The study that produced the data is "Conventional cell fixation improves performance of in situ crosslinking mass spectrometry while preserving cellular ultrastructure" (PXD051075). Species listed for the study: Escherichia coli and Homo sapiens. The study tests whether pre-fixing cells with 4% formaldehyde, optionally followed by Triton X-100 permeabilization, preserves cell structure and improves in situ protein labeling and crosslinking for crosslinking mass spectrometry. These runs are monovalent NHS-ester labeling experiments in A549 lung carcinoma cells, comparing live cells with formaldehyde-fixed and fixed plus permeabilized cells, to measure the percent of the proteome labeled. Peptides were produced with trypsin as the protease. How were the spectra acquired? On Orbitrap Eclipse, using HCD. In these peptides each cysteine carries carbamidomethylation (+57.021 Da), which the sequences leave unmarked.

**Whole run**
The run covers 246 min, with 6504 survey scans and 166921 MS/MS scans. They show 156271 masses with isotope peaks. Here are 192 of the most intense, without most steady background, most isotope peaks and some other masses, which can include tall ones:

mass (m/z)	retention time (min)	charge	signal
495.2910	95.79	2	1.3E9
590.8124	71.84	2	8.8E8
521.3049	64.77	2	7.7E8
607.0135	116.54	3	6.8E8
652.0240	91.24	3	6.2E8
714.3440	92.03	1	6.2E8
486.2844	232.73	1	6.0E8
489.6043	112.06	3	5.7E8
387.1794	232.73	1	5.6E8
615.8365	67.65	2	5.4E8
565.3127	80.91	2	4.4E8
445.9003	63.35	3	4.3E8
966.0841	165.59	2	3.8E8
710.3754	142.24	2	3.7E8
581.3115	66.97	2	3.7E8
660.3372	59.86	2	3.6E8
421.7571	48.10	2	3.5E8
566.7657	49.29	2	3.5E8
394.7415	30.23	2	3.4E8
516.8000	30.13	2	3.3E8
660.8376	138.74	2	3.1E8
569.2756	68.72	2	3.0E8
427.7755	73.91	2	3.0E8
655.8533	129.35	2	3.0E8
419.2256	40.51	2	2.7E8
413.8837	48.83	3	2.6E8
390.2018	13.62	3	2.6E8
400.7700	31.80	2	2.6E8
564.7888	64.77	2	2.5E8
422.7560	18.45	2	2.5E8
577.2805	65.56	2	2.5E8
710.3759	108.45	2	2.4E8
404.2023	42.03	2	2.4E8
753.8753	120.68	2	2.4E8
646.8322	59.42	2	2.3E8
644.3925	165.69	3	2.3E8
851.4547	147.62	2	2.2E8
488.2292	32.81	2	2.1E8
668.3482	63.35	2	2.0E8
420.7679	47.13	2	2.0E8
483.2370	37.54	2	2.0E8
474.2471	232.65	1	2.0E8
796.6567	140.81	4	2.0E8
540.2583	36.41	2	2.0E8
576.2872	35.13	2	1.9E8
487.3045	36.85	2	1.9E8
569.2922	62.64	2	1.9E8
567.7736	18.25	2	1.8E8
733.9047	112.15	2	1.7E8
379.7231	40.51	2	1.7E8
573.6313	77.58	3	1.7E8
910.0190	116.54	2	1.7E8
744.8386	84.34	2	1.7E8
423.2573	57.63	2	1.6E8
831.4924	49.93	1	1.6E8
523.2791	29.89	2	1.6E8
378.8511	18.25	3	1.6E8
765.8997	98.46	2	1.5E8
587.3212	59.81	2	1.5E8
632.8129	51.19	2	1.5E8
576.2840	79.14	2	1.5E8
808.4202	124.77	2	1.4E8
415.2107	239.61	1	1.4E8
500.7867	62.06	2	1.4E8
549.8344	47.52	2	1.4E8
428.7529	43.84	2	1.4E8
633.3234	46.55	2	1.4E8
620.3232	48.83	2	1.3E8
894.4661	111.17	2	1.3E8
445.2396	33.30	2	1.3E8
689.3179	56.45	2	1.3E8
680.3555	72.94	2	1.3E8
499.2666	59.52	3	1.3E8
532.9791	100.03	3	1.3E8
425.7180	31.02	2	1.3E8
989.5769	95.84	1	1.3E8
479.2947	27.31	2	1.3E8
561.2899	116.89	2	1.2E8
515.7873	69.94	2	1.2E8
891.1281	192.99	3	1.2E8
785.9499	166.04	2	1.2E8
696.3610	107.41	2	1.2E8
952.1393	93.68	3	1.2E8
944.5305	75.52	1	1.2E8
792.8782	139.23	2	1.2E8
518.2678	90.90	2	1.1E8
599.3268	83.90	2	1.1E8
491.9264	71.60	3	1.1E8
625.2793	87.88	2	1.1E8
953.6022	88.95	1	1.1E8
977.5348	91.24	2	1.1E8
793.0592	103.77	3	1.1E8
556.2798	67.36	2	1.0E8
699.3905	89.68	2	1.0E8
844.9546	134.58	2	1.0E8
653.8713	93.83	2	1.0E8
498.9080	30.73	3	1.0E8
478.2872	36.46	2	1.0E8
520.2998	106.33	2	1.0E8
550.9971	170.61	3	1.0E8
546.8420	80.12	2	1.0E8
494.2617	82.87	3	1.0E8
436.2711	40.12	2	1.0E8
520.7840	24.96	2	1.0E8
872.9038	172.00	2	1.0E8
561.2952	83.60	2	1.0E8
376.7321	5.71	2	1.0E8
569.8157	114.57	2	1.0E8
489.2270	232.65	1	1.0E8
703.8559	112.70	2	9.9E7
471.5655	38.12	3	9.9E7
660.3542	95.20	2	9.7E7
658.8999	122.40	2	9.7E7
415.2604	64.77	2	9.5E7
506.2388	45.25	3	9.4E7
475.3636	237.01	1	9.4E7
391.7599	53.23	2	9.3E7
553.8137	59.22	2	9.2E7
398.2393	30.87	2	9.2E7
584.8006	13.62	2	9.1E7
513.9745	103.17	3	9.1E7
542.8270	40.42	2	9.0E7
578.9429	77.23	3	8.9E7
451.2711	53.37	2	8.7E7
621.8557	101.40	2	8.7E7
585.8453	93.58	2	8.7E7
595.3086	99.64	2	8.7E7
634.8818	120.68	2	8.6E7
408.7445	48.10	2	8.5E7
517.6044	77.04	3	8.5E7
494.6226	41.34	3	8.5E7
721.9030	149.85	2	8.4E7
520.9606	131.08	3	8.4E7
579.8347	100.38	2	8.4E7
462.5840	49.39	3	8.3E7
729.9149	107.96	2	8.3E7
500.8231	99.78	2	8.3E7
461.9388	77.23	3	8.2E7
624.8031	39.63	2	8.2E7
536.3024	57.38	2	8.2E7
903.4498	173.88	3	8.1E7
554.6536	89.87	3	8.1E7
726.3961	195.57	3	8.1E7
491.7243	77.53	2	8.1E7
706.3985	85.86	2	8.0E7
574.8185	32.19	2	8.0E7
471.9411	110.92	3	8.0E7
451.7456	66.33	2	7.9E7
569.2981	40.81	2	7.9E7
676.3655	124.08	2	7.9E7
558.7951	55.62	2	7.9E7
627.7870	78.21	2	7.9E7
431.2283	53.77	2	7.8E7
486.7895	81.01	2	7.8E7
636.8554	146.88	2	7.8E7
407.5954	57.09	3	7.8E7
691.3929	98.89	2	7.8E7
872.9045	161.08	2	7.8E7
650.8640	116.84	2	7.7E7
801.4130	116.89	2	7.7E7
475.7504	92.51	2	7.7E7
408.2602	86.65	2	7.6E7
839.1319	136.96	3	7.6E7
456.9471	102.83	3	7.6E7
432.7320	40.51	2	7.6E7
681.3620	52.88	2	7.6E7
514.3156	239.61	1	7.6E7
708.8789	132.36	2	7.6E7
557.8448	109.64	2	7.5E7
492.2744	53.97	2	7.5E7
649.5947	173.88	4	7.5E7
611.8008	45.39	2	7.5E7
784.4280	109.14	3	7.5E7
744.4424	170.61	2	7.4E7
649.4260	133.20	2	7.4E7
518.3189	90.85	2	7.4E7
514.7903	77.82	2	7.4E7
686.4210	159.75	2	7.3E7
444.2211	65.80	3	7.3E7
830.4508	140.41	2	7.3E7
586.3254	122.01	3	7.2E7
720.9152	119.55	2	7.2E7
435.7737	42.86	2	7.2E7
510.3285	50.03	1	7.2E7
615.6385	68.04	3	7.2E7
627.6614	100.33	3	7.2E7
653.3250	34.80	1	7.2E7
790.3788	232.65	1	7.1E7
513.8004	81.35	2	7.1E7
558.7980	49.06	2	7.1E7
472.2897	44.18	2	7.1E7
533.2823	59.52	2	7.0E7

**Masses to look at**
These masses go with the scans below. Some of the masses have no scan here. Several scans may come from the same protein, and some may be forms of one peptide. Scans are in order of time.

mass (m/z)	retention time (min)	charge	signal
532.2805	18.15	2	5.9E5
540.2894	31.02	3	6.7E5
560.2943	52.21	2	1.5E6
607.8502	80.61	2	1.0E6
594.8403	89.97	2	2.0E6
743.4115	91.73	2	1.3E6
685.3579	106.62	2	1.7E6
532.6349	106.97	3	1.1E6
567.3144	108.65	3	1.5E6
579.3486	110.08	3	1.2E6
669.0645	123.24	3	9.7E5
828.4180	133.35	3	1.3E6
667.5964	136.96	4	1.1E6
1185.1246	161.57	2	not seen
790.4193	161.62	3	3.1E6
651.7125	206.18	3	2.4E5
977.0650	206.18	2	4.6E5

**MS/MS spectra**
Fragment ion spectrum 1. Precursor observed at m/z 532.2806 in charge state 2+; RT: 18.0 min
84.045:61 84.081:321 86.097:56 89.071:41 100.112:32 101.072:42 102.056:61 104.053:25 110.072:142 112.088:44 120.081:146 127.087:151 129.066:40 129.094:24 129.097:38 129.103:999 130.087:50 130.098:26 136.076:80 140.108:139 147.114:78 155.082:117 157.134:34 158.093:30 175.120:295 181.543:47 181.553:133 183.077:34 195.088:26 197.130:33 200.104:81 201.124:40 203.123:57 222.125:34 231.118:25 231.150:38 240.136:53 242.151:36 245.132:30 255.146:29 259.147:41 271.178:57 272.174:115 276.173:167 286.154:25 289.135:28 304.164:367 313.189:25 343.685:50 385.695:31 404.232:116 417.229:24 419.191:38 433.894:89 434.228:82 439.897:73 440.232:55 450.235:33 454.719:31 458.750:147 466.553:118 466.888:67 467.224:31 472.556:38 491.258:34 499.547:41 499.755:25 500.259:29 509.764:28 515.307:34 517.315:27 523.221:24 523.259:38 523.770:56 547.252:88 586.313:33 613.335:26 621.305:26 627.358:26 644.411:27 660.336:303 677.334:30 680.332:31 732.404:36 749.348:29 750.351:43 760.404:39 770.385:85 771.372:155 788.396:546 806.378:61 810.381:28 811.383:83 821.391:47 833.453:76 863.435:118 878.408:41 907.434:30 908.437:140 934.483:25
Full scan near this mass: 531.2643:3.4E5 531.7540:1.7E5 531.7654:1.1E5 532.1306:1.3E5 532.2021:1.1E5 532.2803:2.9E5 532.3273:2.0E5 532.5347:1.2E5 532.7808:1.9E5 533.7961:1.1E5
Ion assignments: 175.12: y_1 +R; 304.16: y_2 +E; 419.19: y_3 +D; 547.25: y_4 +Q; 660.34: y_5 +L; 788.40: y_6 +Q; 458.75: y_7 2+ +K; 276.17: b_2 +FK; 404.23: b_3 +Q; 517.32: b_4 +L; 760.40: b_6 +QD; 158.09: y_1-NH3; 286.15: y_2-H2O; 770.39: y_6-H2O; 771.37: y_6-NH3; 385.70: y_6-H2O 2+; 450.24: y_7-NH3 2+; 259.15: b_2-NH3; 523.77: prec-NH3 2+; 84.05: imm E-H2O; 84.08: imm K-NH3; 86.10: imm L/I; 101.07: imm Q; 102.06: imm E; 112.09: imm R-NH3; 120.08: imm F
Top hit: FKQLQDER
How sure: very high
Not ruled out: nothing close

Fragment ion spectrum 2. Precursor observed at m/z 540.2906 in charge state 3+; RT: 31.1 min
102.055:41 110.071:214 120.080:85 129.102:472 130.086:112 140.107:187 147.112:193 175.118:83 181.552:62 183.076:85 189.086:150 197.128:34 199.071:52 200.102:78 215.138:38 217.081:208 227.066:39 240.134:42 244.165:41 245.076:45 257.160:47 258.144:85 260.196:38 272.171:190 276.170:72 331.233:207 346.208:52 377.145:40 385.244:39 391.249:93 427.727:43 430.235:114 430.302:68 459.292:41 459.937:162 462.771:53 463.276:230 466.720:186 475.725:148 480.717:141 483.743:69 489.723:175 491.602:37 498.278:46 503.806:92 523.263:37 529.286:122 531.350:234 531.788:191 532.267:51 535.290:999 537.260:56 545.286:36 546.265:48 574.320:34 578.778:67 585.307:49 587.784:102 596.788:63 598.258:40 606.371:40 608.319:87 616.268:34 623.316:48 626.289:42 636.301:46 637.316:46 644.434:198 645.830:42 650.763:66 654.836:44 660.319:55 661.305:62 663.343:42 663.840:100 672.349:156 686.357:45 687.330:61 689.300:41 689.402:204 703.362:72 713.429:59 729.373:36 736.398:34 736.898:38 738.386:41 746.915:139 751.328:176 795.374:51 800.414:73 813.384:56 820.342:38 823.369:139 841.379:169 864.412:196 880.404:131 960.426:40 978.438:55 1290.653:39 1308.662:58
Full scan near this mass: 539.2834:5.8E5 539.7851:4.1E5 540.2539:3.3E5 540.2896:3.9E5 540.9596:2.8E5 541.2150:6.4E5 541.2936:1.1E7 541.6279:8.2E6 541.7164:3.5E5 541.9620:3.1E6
Ion assignments: 147.11: y_1 +K; 574.32: y_5; 430.24: y_7 2+ +ER; 608.32: y_10 2+ +LQD; 672.35: y_11 2+ +Q; 736.40: y_12 2+ +K; 276.17: b_2 +FK; 623.32: b_10 2+; 129.10: y_1-H2O; 130.09: y_1-NH3; 257.16: y_2-H2O; 258.14: y_2-NH3; 663.34: y_11-H2O 2+; 663.84: b_11-H2O 2+; 102.06: imm E; 120.08: imm F; 736.90: y_12 2+ M+1
Top hit: FKQLQDEREAVQK
How sure: high
Not ruled out: nothing close

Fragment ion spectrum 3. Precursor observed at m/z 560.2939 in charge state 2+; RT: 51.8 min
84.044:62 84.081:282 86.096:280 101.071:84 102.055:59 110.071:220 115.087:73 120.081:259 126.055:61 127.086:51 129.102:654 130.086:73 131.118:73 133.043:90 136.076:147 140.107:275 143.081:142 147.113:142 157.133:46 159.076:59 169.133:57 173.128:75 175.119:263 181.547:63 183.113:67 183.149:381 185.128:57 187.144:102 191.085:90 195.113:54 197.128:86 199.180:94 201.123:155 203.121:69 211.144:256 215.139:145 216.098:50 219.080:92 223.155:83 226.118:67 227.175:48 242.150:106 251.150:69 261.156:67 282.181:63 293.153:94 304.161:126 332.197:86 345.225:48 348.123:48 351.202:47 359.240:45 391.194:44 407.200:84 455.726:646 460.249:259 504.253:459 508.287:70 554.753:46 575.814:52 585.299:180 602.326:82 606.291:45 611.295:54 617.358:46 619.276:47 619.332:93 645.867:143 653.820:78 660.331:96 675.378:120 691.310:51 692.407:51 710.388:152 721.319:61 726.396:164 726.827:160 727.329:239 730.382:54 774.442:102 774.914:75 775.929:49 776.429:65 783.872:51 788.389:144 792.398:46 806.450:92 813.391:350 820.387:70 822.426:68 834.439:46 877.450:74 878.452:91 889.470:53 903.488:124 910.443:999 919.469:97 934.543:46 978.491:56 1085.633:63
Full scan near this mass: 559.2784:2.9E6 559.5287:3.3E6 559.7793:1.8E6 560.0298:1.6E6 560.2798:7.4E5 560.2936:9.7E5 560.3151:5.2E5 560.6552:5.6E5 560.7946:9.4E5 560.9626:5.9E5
Ion assignments: 175.12: y_1 +R; 304.16: y_2 +E; 660.33: y_5 +LQD; 788.39: y_6 +Q; 332.20: b_2 +FK(prop); 351.20: b_5 2+ +QLQ; 84.04: imm E-H2O; 86.10: imm L/I; 101.07: imm Q; 102.06: imm E; 120.08: imm F
Top hit: FK(prop)QLQDER
How sure: low
Not ruled out: nothing close

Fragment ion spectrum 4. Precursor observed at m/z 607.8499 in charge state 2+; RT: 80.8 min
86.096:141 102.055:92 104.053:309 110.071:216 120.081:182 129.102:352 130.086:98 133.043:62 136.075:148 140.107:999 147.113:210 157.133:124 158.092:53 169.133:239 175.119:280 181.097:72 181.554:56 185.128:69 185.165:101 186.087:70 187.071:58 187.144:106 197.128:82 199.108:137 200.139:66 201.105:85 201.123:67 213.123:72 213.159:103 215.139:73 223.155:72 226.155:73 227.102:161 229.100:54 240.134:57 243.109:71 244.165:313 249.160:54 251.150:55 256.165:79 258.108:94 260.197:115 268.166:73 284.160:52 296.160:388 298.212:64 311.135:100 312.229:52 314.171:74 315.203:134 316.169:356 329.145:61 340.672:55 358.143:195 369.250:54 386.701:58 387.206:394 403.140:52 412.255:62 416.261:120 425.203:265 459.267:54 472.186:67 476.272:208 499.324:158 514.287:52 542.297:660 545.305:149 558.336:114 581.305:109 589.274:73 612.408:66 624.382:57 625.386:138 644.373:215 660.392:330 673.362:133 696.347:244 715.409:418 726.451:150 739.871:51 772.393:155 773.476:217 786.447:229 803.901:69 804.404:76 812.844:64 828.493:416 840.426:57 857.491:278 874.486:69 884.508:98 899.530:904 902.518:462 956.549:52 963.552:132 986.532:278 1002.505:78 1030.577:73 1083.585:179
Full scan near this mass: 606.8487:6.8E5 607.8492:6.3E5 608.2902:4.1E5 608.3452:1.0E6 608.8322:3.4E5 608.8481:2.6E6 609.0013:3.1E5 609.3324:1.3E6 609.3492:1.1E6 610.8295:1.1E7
Ion assignments: 175.12: y_1 +R; 416.26: y_3 +GK(prop); 545.31: y_4 +E; 644.37: y_5 +V; 715.41: y_6 +A; 828.49: y_7 +L; 899.53: y_8 +A; 316.17: b_2 +MK(prop); 387.21: b_3 +A; 158.09: y_1-NH3; 256.17: int ALA; 369.25: int K(prop)AL; 86.10: imm L/I; 102.06: imm E; 104.05: imm M
Top hit: MK(prop)ALAVEGK(prop)R
How sure: high
Not ruled out: nothing close

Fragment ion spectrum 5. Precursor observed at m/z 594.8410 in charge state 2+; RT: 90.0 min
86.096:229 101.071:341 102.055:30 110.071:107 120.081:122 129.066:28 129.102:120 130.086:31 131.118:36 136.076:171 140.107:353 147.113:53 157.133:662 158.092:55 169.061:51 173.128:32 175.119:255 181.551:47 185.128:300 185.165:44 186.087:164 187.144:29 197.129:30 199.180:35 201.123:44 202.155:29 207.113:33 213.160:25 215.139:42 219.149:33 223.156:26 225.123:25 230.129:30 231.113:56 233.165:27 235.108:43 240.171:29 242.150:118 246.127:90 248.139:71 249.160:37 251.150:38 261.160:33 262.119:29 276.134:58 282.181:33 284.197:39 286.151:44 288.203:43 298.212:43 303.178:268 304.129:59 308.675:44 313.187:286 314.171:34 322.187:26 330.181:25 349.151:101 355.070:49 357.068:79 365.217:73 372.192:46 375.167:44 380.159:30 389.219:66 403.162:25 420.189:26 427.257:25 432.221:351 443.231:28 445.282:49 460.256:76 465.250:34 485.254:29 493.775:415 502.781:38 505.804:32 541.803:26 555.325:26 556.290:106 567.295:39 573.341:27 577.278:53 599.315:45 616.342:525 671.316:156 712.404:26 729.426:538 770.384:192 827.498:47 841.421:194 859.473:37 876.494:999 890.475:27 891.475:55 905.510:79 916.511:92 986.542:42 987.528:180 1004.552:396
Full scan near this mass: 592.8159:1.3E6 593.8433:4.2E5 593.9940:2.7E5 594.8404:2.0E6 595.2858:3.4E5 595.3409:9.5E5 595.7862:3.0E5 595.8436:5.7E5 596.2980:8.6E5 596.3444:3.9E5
Ion assignments: 175.12: y_1 +R; 303.18: y_2 +Q; 432.22: y_3 +E; 616.34: y_4 +K(prop); 308.68: y_4 2+; 729.43: y_5 +L; 365.22: y_5 2+; 876.49: y_6 +F; 1004.55: y_7 +Q; 502.78: y_7 2+; 185.13: b_2 +AL; 313.19: b_3 +Q; 460.26: b_4 +F; 573.34: b_5 +L; 158.09: y_1-NH3; 286.15: y_2-NH3; 599.32: y_4-NH3; 712.40: y_5-NH3; 859.47: y_6-NH3; 986.54: y_7-H2O; 987.53: y_7-NH3; 493.78: y_7-H2O 2+; 443.23: b_4-NH3; 555.33: b_5-H2O; 157.13: a_2; 233.17: int FL-CO; 242.15: int LQ; 248.14: int QF-CO; 261.16: int FL; 276.13: int QF; 298.21: int LK(prop); 314.17: int K(prop)E; 389.22: int LQF; 427.26: int LK(prop)E; 445.28: int FLK(prop); 86.10: imm L/I; 101.07: imm Q; 102.06: imm E; 120.08: imm F
Top hit: ALQFLK(prop)EQR
How sure: high
Not ruled out: nothing close

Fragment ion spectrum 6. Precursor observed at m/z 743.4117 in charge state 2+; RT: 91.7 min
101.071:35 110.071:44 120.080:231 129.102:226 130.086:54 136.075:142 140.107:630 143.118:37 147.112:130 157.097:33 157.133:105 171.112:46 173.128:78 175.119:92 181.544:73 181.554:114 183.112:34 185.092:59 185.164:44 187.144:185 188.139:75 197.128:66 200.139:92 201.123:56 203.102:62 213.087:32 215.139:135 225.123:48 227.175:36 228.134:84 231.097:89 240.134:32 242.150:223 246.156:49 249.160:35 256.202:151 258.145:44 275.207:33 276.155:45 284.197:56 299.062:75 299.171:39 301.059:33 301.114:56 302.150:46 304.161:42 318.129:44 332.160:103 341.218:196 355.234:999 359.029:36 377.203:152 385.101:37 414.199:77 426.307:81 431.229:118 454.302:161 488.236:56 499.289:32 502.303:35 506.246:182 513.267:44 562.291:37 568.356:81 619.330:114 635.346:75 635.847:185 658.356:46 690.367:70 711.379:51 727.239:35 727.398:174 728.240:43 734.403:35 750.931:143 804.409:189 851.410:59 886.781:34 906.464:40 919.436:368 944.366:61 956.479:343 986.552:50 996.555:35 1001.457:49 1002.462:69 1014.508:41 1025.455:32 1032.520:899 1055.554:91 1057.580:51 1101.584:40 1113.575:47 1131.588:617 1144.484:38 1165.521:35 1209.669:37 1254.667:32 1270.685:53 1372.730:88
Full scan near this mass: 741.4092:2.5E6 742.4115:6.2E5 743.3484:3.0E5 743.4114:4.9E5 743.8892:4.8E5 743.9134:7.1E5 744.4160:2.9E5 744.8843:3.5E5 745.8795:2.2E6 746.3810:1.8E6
Ion assignments: 147.11: y_1 +K; 276.16: y_2 +E; 377.20: y_3 +T; 506.25: y_4 +E; 619.33: y_5 +I; 690.37: y_6 +A; 804.41: y_7 +N; 919.44: y_8 +D; 1032.52: y_9 +L; 1131.59: y_10 +V; 658.36: y_11 2+ +K(prop); 1372.73: y_12 +G; 171.11: b_2 +IG; 355.23: b_3 +K(prop); 454.30: b_4 +V; 129.10: y_1-H2O; 130.09: y_1-NH3; 258.15: y_2-H2O; 488.24: y_4-H2O; 1014.51: y_9-H2O; 1113.58: y_10-H2O; 143.12: a_2; 426.31: a_4; 734.40: prec-H2O 2+; 203.10: int ET-CO; 213.09: int ET-H2O; 231.10: int ET; 242.15: int GK(prop); 256.20: int K(prop)V-CO; 284.20: int K(prop)V; 299.17: int NAI; 301.11: int DNA; 341.22: int GK(prop)V; 414.20: int LDNA
Top hit: IGK(prop)VLDNAIETEK
How sure: high
Not ruled out: nothing close

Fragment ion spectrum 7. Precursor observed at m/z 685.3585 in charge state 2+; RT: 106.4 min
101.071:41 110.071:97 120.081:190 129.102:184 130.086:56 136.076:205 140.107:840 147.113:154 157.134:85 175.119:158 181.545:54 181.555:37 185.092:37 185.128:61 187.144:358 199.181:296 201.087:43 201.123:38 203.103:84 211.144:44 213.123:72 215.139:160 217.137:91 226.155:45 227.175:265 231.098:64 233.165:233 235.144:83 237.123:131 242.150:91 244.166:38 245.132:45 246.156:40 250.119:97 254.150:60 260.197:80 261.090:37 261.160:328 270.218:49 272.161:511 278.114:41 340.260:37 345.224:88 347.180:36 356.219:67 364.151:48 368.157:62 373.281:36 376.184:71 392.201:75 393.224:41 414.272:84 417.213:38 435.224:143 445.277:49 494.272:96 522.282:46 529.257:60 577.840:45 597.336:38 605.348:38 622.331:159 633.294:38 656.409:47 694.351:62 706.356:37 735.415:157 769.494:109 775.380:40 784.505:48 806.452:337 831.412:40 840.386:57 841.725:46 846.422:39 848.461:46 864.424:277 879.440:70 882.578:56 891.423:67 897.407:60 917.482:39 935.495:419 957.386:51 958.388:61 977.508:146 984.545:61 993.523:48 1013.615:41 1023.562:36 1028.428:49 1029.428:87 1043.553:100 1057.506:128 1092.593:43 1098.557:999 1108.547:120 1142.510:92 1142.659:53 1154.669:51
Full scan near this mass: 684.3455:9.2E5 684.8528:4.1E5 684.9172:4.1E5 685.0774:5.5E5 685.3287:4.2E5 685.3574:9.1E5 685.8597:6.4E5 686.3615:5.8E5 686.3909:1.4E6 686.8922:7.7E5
Ion assignments: 175.12: y_1 +R; 246.16: y_2 +A; 393.22: y_3 +F; 494.27: y_4 +T; 622.33: y_5 +Q; 735.42: y_6 +L; 806.45: y_7 +A; 935.50: y_8 +E; 1098.56: y_9 +Y; 272.16: b_2 +SK(prop); 435.22: b_3 +Y; 917.48: y_8-H2O; 254.15: b_2-H2O; 417.21: b_3-H2O; 244.17: a_2; 364.15: int YEA; 101.07: imm Q; 120.08: imm F; 136.08: imm Y
Top hit: SK(prop)YEALQTFAR
How sure: high
Not ruled out: nothing close

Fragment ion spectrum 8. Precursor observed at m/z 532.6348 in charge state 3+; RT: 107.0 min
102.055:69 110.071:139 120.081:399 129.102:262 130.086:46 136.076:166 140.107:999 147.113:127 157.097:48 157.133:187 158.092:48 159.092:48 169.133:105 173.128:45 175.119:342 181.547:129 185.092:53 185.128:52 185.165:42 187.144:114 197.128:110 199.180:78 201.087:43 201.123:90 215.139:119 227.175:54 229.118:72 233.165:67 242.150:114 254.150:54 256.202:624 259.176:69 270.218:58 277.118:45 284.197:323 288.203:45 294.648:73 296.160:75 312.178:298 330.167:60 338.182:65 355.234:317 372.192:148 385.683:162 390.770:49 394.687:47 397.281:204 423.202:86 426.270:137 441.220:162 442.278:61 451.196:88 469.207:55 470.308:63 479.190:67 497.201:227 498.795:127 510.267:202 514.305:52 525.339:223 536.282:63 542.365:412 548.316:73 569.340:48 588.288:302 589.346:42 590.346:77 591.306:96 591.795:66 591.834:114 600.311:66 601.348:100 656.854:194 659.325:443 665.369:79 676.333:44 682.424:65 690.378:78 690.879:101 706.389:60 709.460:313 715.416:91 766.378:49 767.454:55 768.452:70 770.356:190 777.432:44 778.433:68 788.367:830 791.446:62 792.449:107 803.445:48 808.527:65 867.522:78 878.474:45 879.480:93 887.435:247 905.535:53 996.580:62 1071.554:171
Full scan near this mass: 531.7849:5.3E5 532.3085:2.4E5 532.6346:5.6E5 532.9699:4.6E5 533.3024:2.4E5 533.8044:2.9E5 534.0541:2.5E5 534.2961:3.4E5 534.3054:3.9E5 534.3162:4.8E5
Ion assignments: 175.12: y_1 +R; 312.18: y_2 +H; 441.22: y_3 +E; 588.29: y_4 +F; 294.65: y_4 2+; 659.33: y_5 +A; 330.17: y_5 2+; 788.37: y_6 +E; 394.69: y_6 2+; 887.44: y_7 +V; 1071.55: y_8 +K(prop); 536.28: y_8 2+; 600.31: y_9 2+ +Q; 656.85: y_10 2+ +I; 706.39: y_11 2+ +V; 185.13: b_1 +(prop)-K; 284.20: b_2 +V; 397.28: b_3 +I; 525.34: b_4 +Q; 709.46: b_5 +K(prop); 355.23: b_5 2+; 808.53: b_6 +V; 158.09: y_1-NH3; 770.36: y_6-H2O; 385.68: y_6-H2O 2+; 591.31: y_9-H2O 2+; 591.80: y_9-NH3 2+; 569.34: b_9-H2O 2+; 157.13: a_1; 256.20: a_2; 201.09: int EA; 201.12: int VE-CO; 229.12: int VE; 242.15: int IQ; 277.12: int FE; 426.27: int IQK(prop); 102.06: imm E; 110.07: imm H; 120.08: imm F
Top hit: (prop)-KVIQK(prop)VEAFEHR
How sure: low
Not ruled out: K(prop)VIQK(prop)VEAFEHR [very low]
Too few site-determining ions to place the modification firmly.

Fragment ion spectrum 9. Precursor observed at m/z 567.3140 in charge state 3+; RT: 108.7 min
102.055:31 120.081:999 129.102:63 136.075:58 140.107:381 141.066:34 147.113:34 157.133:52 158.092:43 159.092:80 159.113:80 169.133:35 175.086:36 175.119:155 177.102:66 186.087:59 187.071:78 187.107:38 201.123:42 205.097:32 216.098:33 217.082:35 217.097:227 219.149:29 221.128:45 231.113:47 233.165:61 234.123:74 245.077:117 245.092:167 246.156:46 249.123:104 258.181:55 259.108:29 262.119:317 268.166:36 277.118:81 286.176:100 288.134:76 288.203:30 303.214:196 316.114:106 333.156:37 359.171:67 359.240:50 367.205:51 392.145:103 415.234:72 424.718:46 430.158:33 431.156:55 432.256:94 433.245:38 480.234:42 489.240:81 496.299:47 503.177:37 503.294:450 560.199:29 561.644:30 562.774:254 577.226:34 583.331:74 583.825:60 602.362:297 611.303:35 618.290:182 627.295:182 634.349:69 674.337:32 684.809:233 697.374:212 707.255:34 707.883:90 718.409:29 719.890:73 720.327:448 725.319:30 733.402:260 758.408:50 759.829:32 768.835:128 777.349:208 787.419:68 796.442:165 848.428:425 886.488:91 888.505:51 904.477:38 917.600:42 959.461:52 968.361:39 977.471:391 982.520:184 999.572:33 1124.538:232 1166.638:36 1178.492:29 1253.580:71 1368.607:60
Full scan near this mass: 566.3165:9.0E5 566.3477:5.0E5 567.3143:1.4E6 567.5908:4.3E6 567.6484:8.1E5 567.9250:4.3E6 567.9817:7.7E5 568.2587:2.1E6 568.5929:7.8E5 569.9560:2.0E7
Ion assignments: 175.12: y_1 +R; 246.16: y_2 +A; 359.24: y_3 +L; 496.30: y_4 +H; 583.33: y_5 +S; 697.37: y_6 +N; 796.44: y_7 +V; 982.52: y_8 +W; 1166.64: y_9 +K(prop); 583.83: y_9 2+; 634.35: y_10 2+ +T; 707.88: y_11 2+ +F; 758.41: y_12 2+ +T; 286.18: b_2 +K(prop)T; 433.25: b_3 +F; 718.41: b_5 +TK(prop); 158.09: y_1-NH3; 268.17: b_2-H2O; 415.23: b_3-H2O; 886.49: b_6-H2O; 157.13: a_1; 258.18: a_2; 561.64: prec-NH3 3+; 120.08: imm F; 159.09: imm W
Top hit: K(prop)TFTK(prop)WVNSHLAR
How sure: high
Not ruled out: nothing close

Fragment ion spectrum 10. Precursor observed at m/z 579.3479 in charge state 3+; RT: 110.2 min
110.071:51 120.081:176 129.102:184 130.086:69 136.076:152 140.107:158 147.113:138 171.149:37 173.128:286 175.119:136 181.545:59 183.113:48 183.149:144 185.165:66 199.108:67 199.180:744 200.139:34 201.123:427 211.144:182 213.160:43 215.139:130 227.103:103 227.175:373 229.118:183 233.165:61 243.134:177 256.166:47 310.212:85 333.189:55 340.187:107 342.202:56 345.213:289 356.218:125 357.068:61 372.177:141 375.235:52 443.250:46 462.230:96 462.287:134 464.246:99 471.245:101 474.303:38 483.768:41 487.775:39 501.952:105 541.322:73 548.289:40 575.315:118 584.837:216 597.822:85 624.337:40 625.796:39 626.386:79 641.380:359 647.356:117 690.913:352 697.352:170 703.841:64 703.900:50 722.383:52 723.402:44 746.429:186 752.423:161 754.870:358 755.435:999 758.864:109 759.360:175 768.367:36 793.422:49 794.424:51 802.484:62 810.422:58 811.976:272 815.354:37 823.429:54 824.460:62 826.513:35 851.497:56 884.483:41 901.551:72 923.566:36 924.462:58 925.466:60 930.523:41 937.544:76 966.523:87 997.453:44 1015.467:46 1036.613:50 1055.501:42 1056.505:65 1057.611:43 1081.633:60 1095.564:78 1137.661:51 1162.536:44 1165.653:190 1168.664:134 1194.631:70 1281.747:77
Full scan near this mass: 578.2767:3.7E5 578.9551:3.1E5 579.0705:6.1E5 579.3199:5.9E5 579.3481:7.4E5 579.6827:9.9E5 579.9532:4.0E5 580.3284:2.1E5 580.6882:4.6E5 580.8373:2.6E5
Ion assignments: 147.11: y_1 +K; 345.21: y_3 +PT; 626.39: y_5 +PK(prop); 1081.63: y_9; 541.32: y_9 2+; 1168.66: y_10 +S; 584.84: y_10 2+; 1281.75: y_11 +L; 641.38: y_11 2+; 690.91: y_12 2+ +V; 755.44: y_13 2+ +E; 811.98: y_14 2+ +L; 227.18: b_2 +LL; 356.22: b_3 +E; 129.10: y_1-H2O; 130.09: y_1-NH3; 256.17: y_4-H2O 2+; 746.43: y_13-H2O 2+; 199.18: a_2; 342.20: int LEV
Top hit: LLEVLSGERLPK(prop)PTK
How sure: high
Not ruled out: nothing close

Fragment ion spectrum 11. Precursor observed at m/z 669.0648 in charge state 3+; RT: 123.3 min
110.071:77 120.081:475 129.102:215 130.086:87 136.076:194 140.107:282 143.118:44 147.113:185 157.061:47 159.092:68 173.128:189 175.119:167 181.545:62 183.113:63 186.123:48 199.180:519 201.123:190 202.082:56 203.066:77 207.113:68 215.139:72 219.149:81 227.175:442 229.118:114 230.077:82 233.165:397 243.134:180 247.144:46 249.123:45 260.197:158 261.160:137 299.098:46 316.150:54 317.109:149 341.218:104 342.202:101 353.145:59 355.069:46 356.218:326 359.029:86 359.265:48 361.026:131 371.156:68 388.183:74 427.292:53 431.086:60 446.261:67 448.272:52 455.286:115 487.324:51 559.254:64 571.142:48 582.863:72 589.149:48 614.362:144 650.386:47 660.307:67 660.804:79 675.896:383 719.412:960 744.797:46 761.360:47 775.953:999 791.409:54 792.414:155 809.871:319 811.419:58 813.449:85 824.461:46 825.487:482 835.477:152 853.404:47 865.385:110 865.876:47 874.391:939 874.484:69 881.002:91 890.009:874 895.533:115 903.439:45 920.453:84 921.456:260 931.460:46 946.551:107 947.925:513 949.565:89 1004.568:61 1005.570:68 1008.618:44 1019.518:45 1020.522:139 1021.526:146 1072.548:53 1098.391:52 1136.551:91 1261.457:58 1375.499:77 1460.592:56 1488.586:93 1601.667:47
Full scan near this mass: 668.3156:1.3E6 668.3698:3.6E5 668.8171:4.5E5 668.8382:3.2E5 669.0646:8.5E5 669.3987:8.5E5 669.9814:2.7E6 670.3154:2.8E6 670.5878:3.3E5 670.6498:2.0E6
Compared with scan 10, this peptide measures about 269.15 Da heavier. Shared peaks include scan 10's b_2 and b_3. Shifted by that mass, divided by the ion's charge: that scan's y_3 to 614.36 (y_5 here), y_5 to 895.53 (y_7 here), y_9 2+ to 675.90 (y_11 2+ here), y_10 2+ to 719.41 (y_12 2+ here), y_11 2+ to 775.95 (y_13 2+ here).
Ion assignments: 175.12: y_1 +R; 614.36: y_5; 895.53: y_7 +PK(prop); 448.27: y_7 2+; 1008.62: y_8 +L; 582.86: y_9 2+ +R; 675.90: y_11 2+ +GE; 719.41: y_12 2+ +S; 775.95: y_13 2+ +L; 825.49: y_14 2+ +V; 890.01: y_15 2+ +E; 946.55: y_16 2+ +L; 227.18: b_2 +LL; 356.22: b_3 +E; 455.29: b_4 +V; 881.00: y_15-H2O 2+; 199.18: a_2; 427.29: a_4; 342.20: int LEV
Top hit: LLEVLSGERLPK(prop)PTK(prop)GR
How sure: moderate
Not ruled out: nothing close

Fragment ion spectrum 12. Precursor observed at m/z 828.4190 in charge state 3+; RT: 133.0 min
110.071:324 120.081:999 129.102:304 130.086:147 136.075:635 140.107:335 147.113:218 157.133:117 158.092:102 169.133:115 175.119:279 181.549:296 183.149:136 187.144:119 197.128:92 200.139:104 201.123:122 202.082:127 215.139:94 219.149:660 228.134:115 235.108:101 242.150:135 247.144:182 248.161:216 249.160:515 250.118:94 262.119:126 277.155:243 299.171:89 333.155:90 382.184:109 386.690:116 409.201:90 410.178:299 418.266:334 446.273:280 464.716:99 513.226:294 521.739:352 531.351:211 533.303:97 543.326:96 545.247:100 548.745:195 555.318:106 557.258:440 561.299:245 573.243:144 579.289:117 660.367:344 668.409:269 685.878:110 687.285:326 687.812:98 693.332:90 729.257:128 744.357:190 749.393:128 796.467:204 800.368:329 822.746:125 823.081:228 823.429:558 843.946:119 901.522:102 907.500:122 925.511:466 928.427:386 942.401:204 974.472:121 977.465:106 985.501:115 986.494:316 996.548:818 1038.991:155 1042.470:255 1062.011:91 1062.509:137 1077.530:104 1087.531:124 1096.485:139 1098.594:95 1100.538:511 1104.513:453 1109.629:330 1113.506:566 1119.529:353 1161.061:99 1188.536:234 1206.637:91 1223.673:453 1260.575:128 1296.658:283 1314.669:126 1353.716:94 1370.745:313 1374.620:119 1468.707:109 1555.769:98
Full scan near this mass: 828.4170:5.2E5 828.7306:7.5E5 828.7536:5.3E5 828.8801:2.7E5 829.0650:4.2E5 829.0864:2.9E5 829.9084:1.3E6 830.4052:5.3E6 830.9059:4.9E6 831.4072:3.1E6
Ion assignments: 147.11: y_1 +K; 248.16: y_2 +T; 418.27: y_4 +GL; 531.35: y_5 +L; 668.41: y_6 +H; 796.47: y_7 +Q; 925.51: y_8 +E; 996.55: y_9 +A; 1109.63: y_10 +L; 555.32: y_10 2+; 1223.67: y_11 +N; 1370.75: y_12 +F; 685.88: y_12 2+; 202.08: b_2 +SN; 410.18: b_4 +AH; 573.24: b_5 +Y; 687.29: b_6 +N; 800.37: b_7 +L; 928.43: b_8 +Q; 464.72: b_8 2+; 1042.47: b_9 +N; 521.74: b_9 2+; 1113.51: b_10 +A; 557.26: b_10 2+; 1260.58: b_11 +F; 1374.62: b_12 +N; 687.81: b_12 2+; 744.36: b_13 2+ +L; 1062.01: b_19 2+; 129.10: y_1-H2O; 130.09: y_1-NH3; 201.12: y_4-NH3 2+; 907.50: y_8-H2O; 1206.64: y_11-NH3; 1353.72: y_12-NH3; 513.23: b_9-NH3 2+; 1096.49: b_10-NH3; 548.75: b_10-NH3 2+; 382.18: a_4; 545.25: a_5; 822.75: prec-NH3 3+; 187.14: int LT-CO; 197.13: int LT-H2O; 200.14: int NL-CO; 215.14: int LT; 228.13: int NL; 242.15: int LQ; 262.12: int FN; 299.17: int NLA; 333.16: int NAF; 110.07: imm H; 120.08: imm F; 136.08: imm Y; 823.08: prec-NH3 3+ M+1; 1062.51: b_19 2+ M+1
Top hit: SNAHYNLQNAFNLAEQHLGLTK
How sure: very high
Not ruled out: nothing close
Probable co-eluting peptide: FVDGLM(ox)IHSGDPVNYYVDTAVR/3 at m/z 828.73, with 175.12: y_1; 247.14: b_2; 446.27: y_4; 561.30: y_5; 660.37: y_6; 823.43: y_7; 986.49: y_8; 1100.54: y_9; 1188.54: b_11; 1296.66: y_11; 1468.71: y_13

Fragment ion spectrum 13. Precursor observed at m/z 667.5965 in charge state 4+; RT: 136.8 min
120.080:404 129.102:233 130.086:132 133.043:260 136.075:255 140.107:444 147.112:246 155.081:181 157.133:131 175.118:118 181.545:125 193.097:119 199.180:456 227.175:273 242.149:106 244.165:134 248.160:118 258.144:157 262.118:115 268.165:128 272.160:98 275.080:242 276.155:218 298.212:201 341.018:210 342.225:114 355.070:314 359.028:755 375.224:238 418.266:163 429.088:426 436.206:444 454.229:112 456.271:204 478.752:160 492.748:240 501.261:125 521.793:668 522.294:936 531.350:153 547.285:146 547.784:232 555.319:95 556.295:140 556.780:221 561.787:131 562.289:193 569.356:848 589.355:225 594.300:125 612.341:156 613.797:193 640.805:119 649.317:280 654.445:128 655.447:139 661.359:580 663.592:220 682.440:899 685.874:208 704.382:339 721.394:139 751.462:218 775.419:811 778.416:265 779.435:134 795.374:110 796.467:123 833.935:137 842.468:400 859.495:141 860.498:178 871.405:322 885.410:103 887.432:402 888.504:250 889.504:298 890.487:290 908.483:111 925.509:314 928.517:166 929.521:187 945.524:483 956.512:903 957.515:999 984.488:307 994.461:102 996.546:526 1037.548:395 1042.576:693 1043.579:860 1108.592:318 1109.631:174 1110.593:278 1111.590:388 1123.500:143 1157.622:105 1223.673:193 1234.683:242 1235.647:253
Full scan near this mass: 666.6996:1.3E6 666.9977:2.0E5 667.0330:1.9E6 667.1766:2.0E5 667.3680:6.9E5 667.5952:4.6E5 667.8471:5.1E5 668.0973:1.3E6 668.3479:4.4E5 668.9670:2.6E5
Relative to scan 12, this peptide measures about 184.12 Da heavier. The peaks in common include that scan's y_5, y_7, y_8, y_9, y_10, y_10 2+, y_11 and y_12 2+. Shifted by that mass, divided by the ion's charge: that scan's b_4 to 594.30 (b_5 here), b_6 to 871.41 (b_7 here), b_7 to 984.49 (b_8 here), b_8 2+ to 556.78 (b_9 2+ here), b_9 2+ to 613.80 (b_10 2+ here).
Ion assignments: 147.11: y_1 +K; 248.16: y_2 +T; 418.27: y_4 +GL; 531.35: y_5 +L; 796.47: y_7 +QH; 925.51: y_8 +E; 996.55: y_9 +A; 1109.63: y_10 +L; 555.32: y_10 2+; 1223.67: y_11 +N; 612.34: y_11 2+; 685.87: y_12 2+ +F; 721.39: y_13 2+ +A; 778.42: y_14 2+ +N; 1037.55: y_18 2+; 272.16: b_2 +K(prop)S; 594.30: b_5 +NAH; 871.41: b_7 +YN; 436.21: b_7 2+; 984.49: b_8 +L; 492.75: b_8 2+; 556.78: b_9 2+ +Q; 613.80: b_10 2+ +N; 649.32: b_11 2+ +A; 129.10: y_1-H2O; 130.09: y_1-NH3; 779.44: y_7-NH3; 908.48: y_8-NH3; 833.94: y_15-NH3 2+; 640.81: b_11-NH3 2+; 157.13: a_1; 244.17: a_2; 120.08: imm F; 136.08: imm Y
Top hit: K(prop)SNAHYNLQNAFNLAEQHLGLTK
How sure: moderate
Not ruled out: (prop)-KSNAHYNLQNAFNLAEQHLGLTK [very low]
Too few site-determining ions to place the modification firmly.

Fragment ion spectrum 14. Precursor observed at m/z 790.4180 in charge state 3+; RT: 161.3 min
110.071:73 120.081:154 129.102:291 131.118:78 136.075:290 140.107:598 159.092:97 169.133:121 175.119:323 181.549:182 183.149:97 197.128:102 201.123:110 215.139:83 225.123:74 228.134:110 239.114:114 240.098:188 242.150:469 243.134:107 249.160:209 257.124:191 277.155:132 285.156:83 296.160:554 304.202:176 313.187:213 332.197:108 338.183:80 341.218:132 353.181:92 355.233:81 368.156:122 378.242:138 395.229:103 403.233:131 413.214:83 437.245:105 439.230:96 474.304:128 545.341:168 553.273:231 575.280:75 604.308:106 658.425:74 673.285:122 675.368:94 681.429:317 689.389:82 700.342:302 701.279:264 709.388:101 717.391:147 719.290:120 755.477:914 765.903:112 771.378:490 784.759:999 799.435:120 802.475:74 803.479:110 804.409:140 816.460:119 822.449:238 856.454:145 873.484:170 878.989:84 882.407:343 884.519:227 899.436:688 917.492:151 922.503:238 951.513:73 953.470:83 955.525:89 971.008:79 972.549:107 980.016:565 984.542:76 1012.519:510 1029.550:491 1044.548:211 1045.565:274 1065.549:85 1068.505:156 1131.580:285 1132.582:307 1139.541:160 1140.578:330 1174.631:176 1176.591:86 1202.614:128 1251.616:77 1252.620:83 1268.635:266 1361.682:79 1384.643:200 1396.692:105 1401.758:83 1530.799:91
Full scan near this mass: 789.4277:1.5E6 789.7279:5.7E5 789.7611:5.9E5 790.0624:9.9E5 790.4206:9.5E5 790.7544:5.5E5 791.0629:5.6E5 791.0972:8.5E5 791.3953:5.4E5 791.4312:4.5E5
Ion assignments: 175.12: y_1 +R; 338.18: y_2 +Y; 439.23: y_3 +T; 553.27: y_4 +N; 700.34: y_5 +F; 771.38: y_6 +A; 899.44: y_7 +Q; 1012.52: y_8 +L; 1140.58: y_9 +Q; 1268.64: y_10 +Q; 1396.69: y_11 +Q; 332.20: b_2 +K(prop)F; 403.23: b_3 +A; 604.31: b_5 +NS; 717.39: b_6 +L; 816.46: b_7 +V; 873.48: b_8 +G; 437.25: b_8 2+; 972.55: b_9 +V; 799.44: b_14 2+; 882.41: y_7-NH3; 1251.62: y_10-NH3; 917.49: y_16-H2O 2+; 856.45: b_8-NH3; 955.53: b_9-NH3; 304.20: a_2; 285.16: int GVQ; 313.19: int LQA; 413.21: int GVQQ; 120.08: imm F; 136.08: imm Y; 1252.62: y_10-NH3 M+1
Top hit: K(prop)FANSLVGVQQQLQAFNTYR isolated at M+1
How sure: moderate
Not ruled out: nothing close

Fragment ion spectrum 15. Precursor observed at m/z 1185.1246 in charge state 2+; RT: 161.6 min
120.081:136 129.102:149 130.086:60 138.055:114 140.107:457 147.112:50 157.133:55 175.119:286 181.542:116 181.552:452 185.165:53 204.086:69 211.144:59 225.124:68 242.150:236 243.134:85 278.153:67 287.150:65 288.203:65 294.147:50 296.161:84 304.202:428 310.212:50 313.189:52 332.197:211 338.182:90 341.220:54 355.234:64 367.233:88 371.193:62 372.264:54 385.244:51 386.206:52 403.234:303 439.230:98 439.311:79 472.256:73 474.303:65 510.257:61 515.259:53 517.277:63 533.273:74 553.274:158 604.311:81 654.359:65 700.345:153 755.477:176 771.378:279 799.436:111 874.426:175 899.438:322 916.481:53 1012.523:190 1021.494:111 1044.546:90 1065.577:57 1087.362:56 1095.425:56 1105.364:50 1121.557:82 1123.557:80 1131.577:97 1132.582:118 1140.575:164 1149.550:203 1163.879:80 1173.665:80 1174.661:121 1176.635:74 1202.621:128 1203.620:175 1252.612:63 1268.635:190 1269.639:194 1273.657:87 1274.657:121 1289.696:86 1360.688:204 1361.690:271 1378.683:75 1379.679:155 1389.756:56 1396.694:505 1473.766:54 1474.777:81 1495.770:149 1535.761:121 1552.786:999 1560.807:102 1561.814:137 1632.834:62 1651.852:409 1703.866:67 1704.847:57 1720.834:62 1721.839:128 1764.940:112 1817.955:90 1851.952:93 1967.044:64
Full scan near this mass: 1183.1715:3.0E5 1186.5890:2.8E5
Ion assignments: 175.12: y_1 +R; 338.18: y_2 +Y; 439.23: y_3 +T; 553.27: y_4 +N; 700.35: y_5 +F; 771.38: y_6 +A; 899.44: y_7 +Q; 1012.52: y_8 +L; 1140.58: y_9 +Q; 1268.64: y_10 +Q; 1396.69: y_11 +Q; 1495.77: y_12 +V; 1552.79: y_13 +G; 1651.85: y_14 +V; 1764.94: y_15 +L; 1851.95: y_16 +S; 332.20: b_2 +K(prop)F; 403.23: b_3 +A; 517.28: b_4 +N; 604.31: b_5 +S; 799.44: b_14 2+; 1123.56: y_9-NH3; 1378.68: y_11-H2O; 1379.68: y_11-NH3; 1535.76: y_13-NH3; 386.21: b_3-NH3; 157.13: a_1; 304.20: a_2; 242.15: int QL; 313.19: int LQA; 120.08: imm F; 1269.64: y_10 M+1
Top hit: K(prop)FANSLVGVQQQLQAFNTYR isolated at M+1
How sure: moderate
Not ruled out: nothing close

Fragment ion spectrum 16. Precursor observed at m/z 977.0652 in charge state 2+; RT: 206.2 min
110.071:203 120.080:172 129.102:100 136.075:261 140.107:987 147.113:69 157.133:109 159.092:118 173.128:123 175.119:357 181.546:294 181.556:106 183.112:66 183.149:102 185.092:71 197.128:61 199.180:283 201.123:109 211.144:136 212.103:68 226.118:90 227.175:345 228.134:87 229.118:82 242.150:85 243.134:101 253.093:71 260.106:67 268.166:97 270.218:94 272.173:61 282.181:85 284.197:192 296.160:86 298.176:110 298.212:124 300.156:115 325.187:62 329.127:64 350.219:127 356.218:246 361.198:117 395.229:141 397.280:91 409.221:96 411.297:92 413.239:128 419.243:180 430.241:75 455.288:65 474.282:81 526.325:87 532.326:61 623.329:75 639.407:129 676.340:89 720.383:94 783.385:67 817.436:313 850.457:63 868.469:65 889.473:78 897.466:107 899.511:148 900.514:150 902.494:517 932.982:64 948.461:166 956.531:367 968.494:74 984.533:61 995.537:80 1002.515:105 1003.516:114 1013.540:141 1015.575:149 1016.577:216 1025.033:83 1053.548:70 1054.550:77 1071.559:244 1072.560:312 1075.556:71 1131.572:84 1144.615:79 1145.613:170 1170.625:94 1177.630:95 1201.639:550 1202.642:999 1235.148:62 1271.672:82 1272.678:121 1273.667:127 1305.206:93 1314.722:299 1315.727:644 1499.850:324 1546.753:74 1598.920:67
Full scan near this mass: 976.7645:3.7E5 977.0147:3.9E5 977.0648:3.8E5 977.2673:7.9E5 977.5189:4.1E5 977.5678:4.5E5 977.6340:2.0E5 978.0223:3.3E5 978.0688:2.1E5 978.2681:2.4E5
Ion assignments: 175.12: y_1 +R; 419.24: y_3 +LM; 532.33: y_4 +I; 902.49: y_7 +PSW; 1015.58: y_8 +L; 1144.62: y_9 +E; 1201.64: y_10 +G; 1314.72: y_11 +L; 227.18: b_2 +LL; 356.22: b_3 +E; 455.29: b_4 +V; 639.41: b_5 +K(prop); 526.33: b_9 2+; 199.18: a_2; 298.18: int LPS; 300.16: int LGE; 395.23: int EVK(prop)-H2O; 397.28: int VK(prop)L; 413.24: int EVK(prop); 159.09: imm W
Top hit: LLEVK(prop)LGELPSWILMR
How sure: high
Not ruled out: nothing close

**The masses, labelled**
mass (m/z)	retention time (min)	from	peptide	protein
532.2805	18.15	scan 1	FKQLQDER	a variant or close relative of SPTBN1
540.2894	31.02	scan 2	FKQLQDEREAVQK	a variant or close relative of SPTBN1
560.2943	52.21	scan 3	FK(prop)QLQDER (only a guess)	a variant or close relative of SPTBN1, if the peptide is right
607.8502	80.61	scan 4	MK(prop)ALAVEGK(prop)R	SPTBN1 (or a close relative)
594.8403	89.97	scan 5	ALQFLK(prop)EQR	SPTBN1 (or a close relative)
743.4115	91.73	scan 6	IGK(prop)VLDNAIETEK	SPTBN1
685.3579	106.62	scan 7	SK(prop)YEALQTFAR	MAFG (or a close relative)
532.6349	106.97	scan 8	(prop)-KVIQK(prop)VEAFEHR (site uncertain)	MTREX
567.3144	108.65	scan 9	K(prop)TFTK(prop)WVNSHLAR	SPTBN1 (or a close relative)
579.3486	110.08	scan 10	LLEVLSGERLPK(prop)PTK	SPTBN1
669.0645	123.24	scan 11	LLEVLSGERLPK(prop)PTK(prop)GR (uncertain)	SPTBN1, if the peptide is right
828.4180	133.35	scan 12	SNAHYNLQNAFNLAEQHLGLTK	SPTBN1
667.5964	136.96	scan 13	K(prop)SNAHYNLQNAFNLAEQHLGLTK (site uncertain)	SPTBN1
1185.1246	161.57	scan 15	K(prop)FANSLVGVQQQLQAFNTYR isolated at M+1 (uncertain)	SPTBN1, if the peptide is right
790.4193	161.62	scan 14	K(prop)FANSLVGVQQQLQAFNTYR isolated at M+1 (uncertain)	SPTBN1, if the peptide is right
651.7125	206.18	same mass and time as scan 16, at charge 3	LLEVK(prop)LGELPSWILMR	ATP5MF
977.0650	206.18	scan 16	LLEVK(prop)LGELPSWILMR	ATP5MF

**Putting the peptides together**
- Scans 1, 2, 4, 5, 6, 9, 10, 12 and 13: 9 peptides of Spectrin beta chain, non-erythrocytic 1 (SPTBN1, Q01082) or of its close relatives. Scans 3, 11, 14 and 15 may belong here too.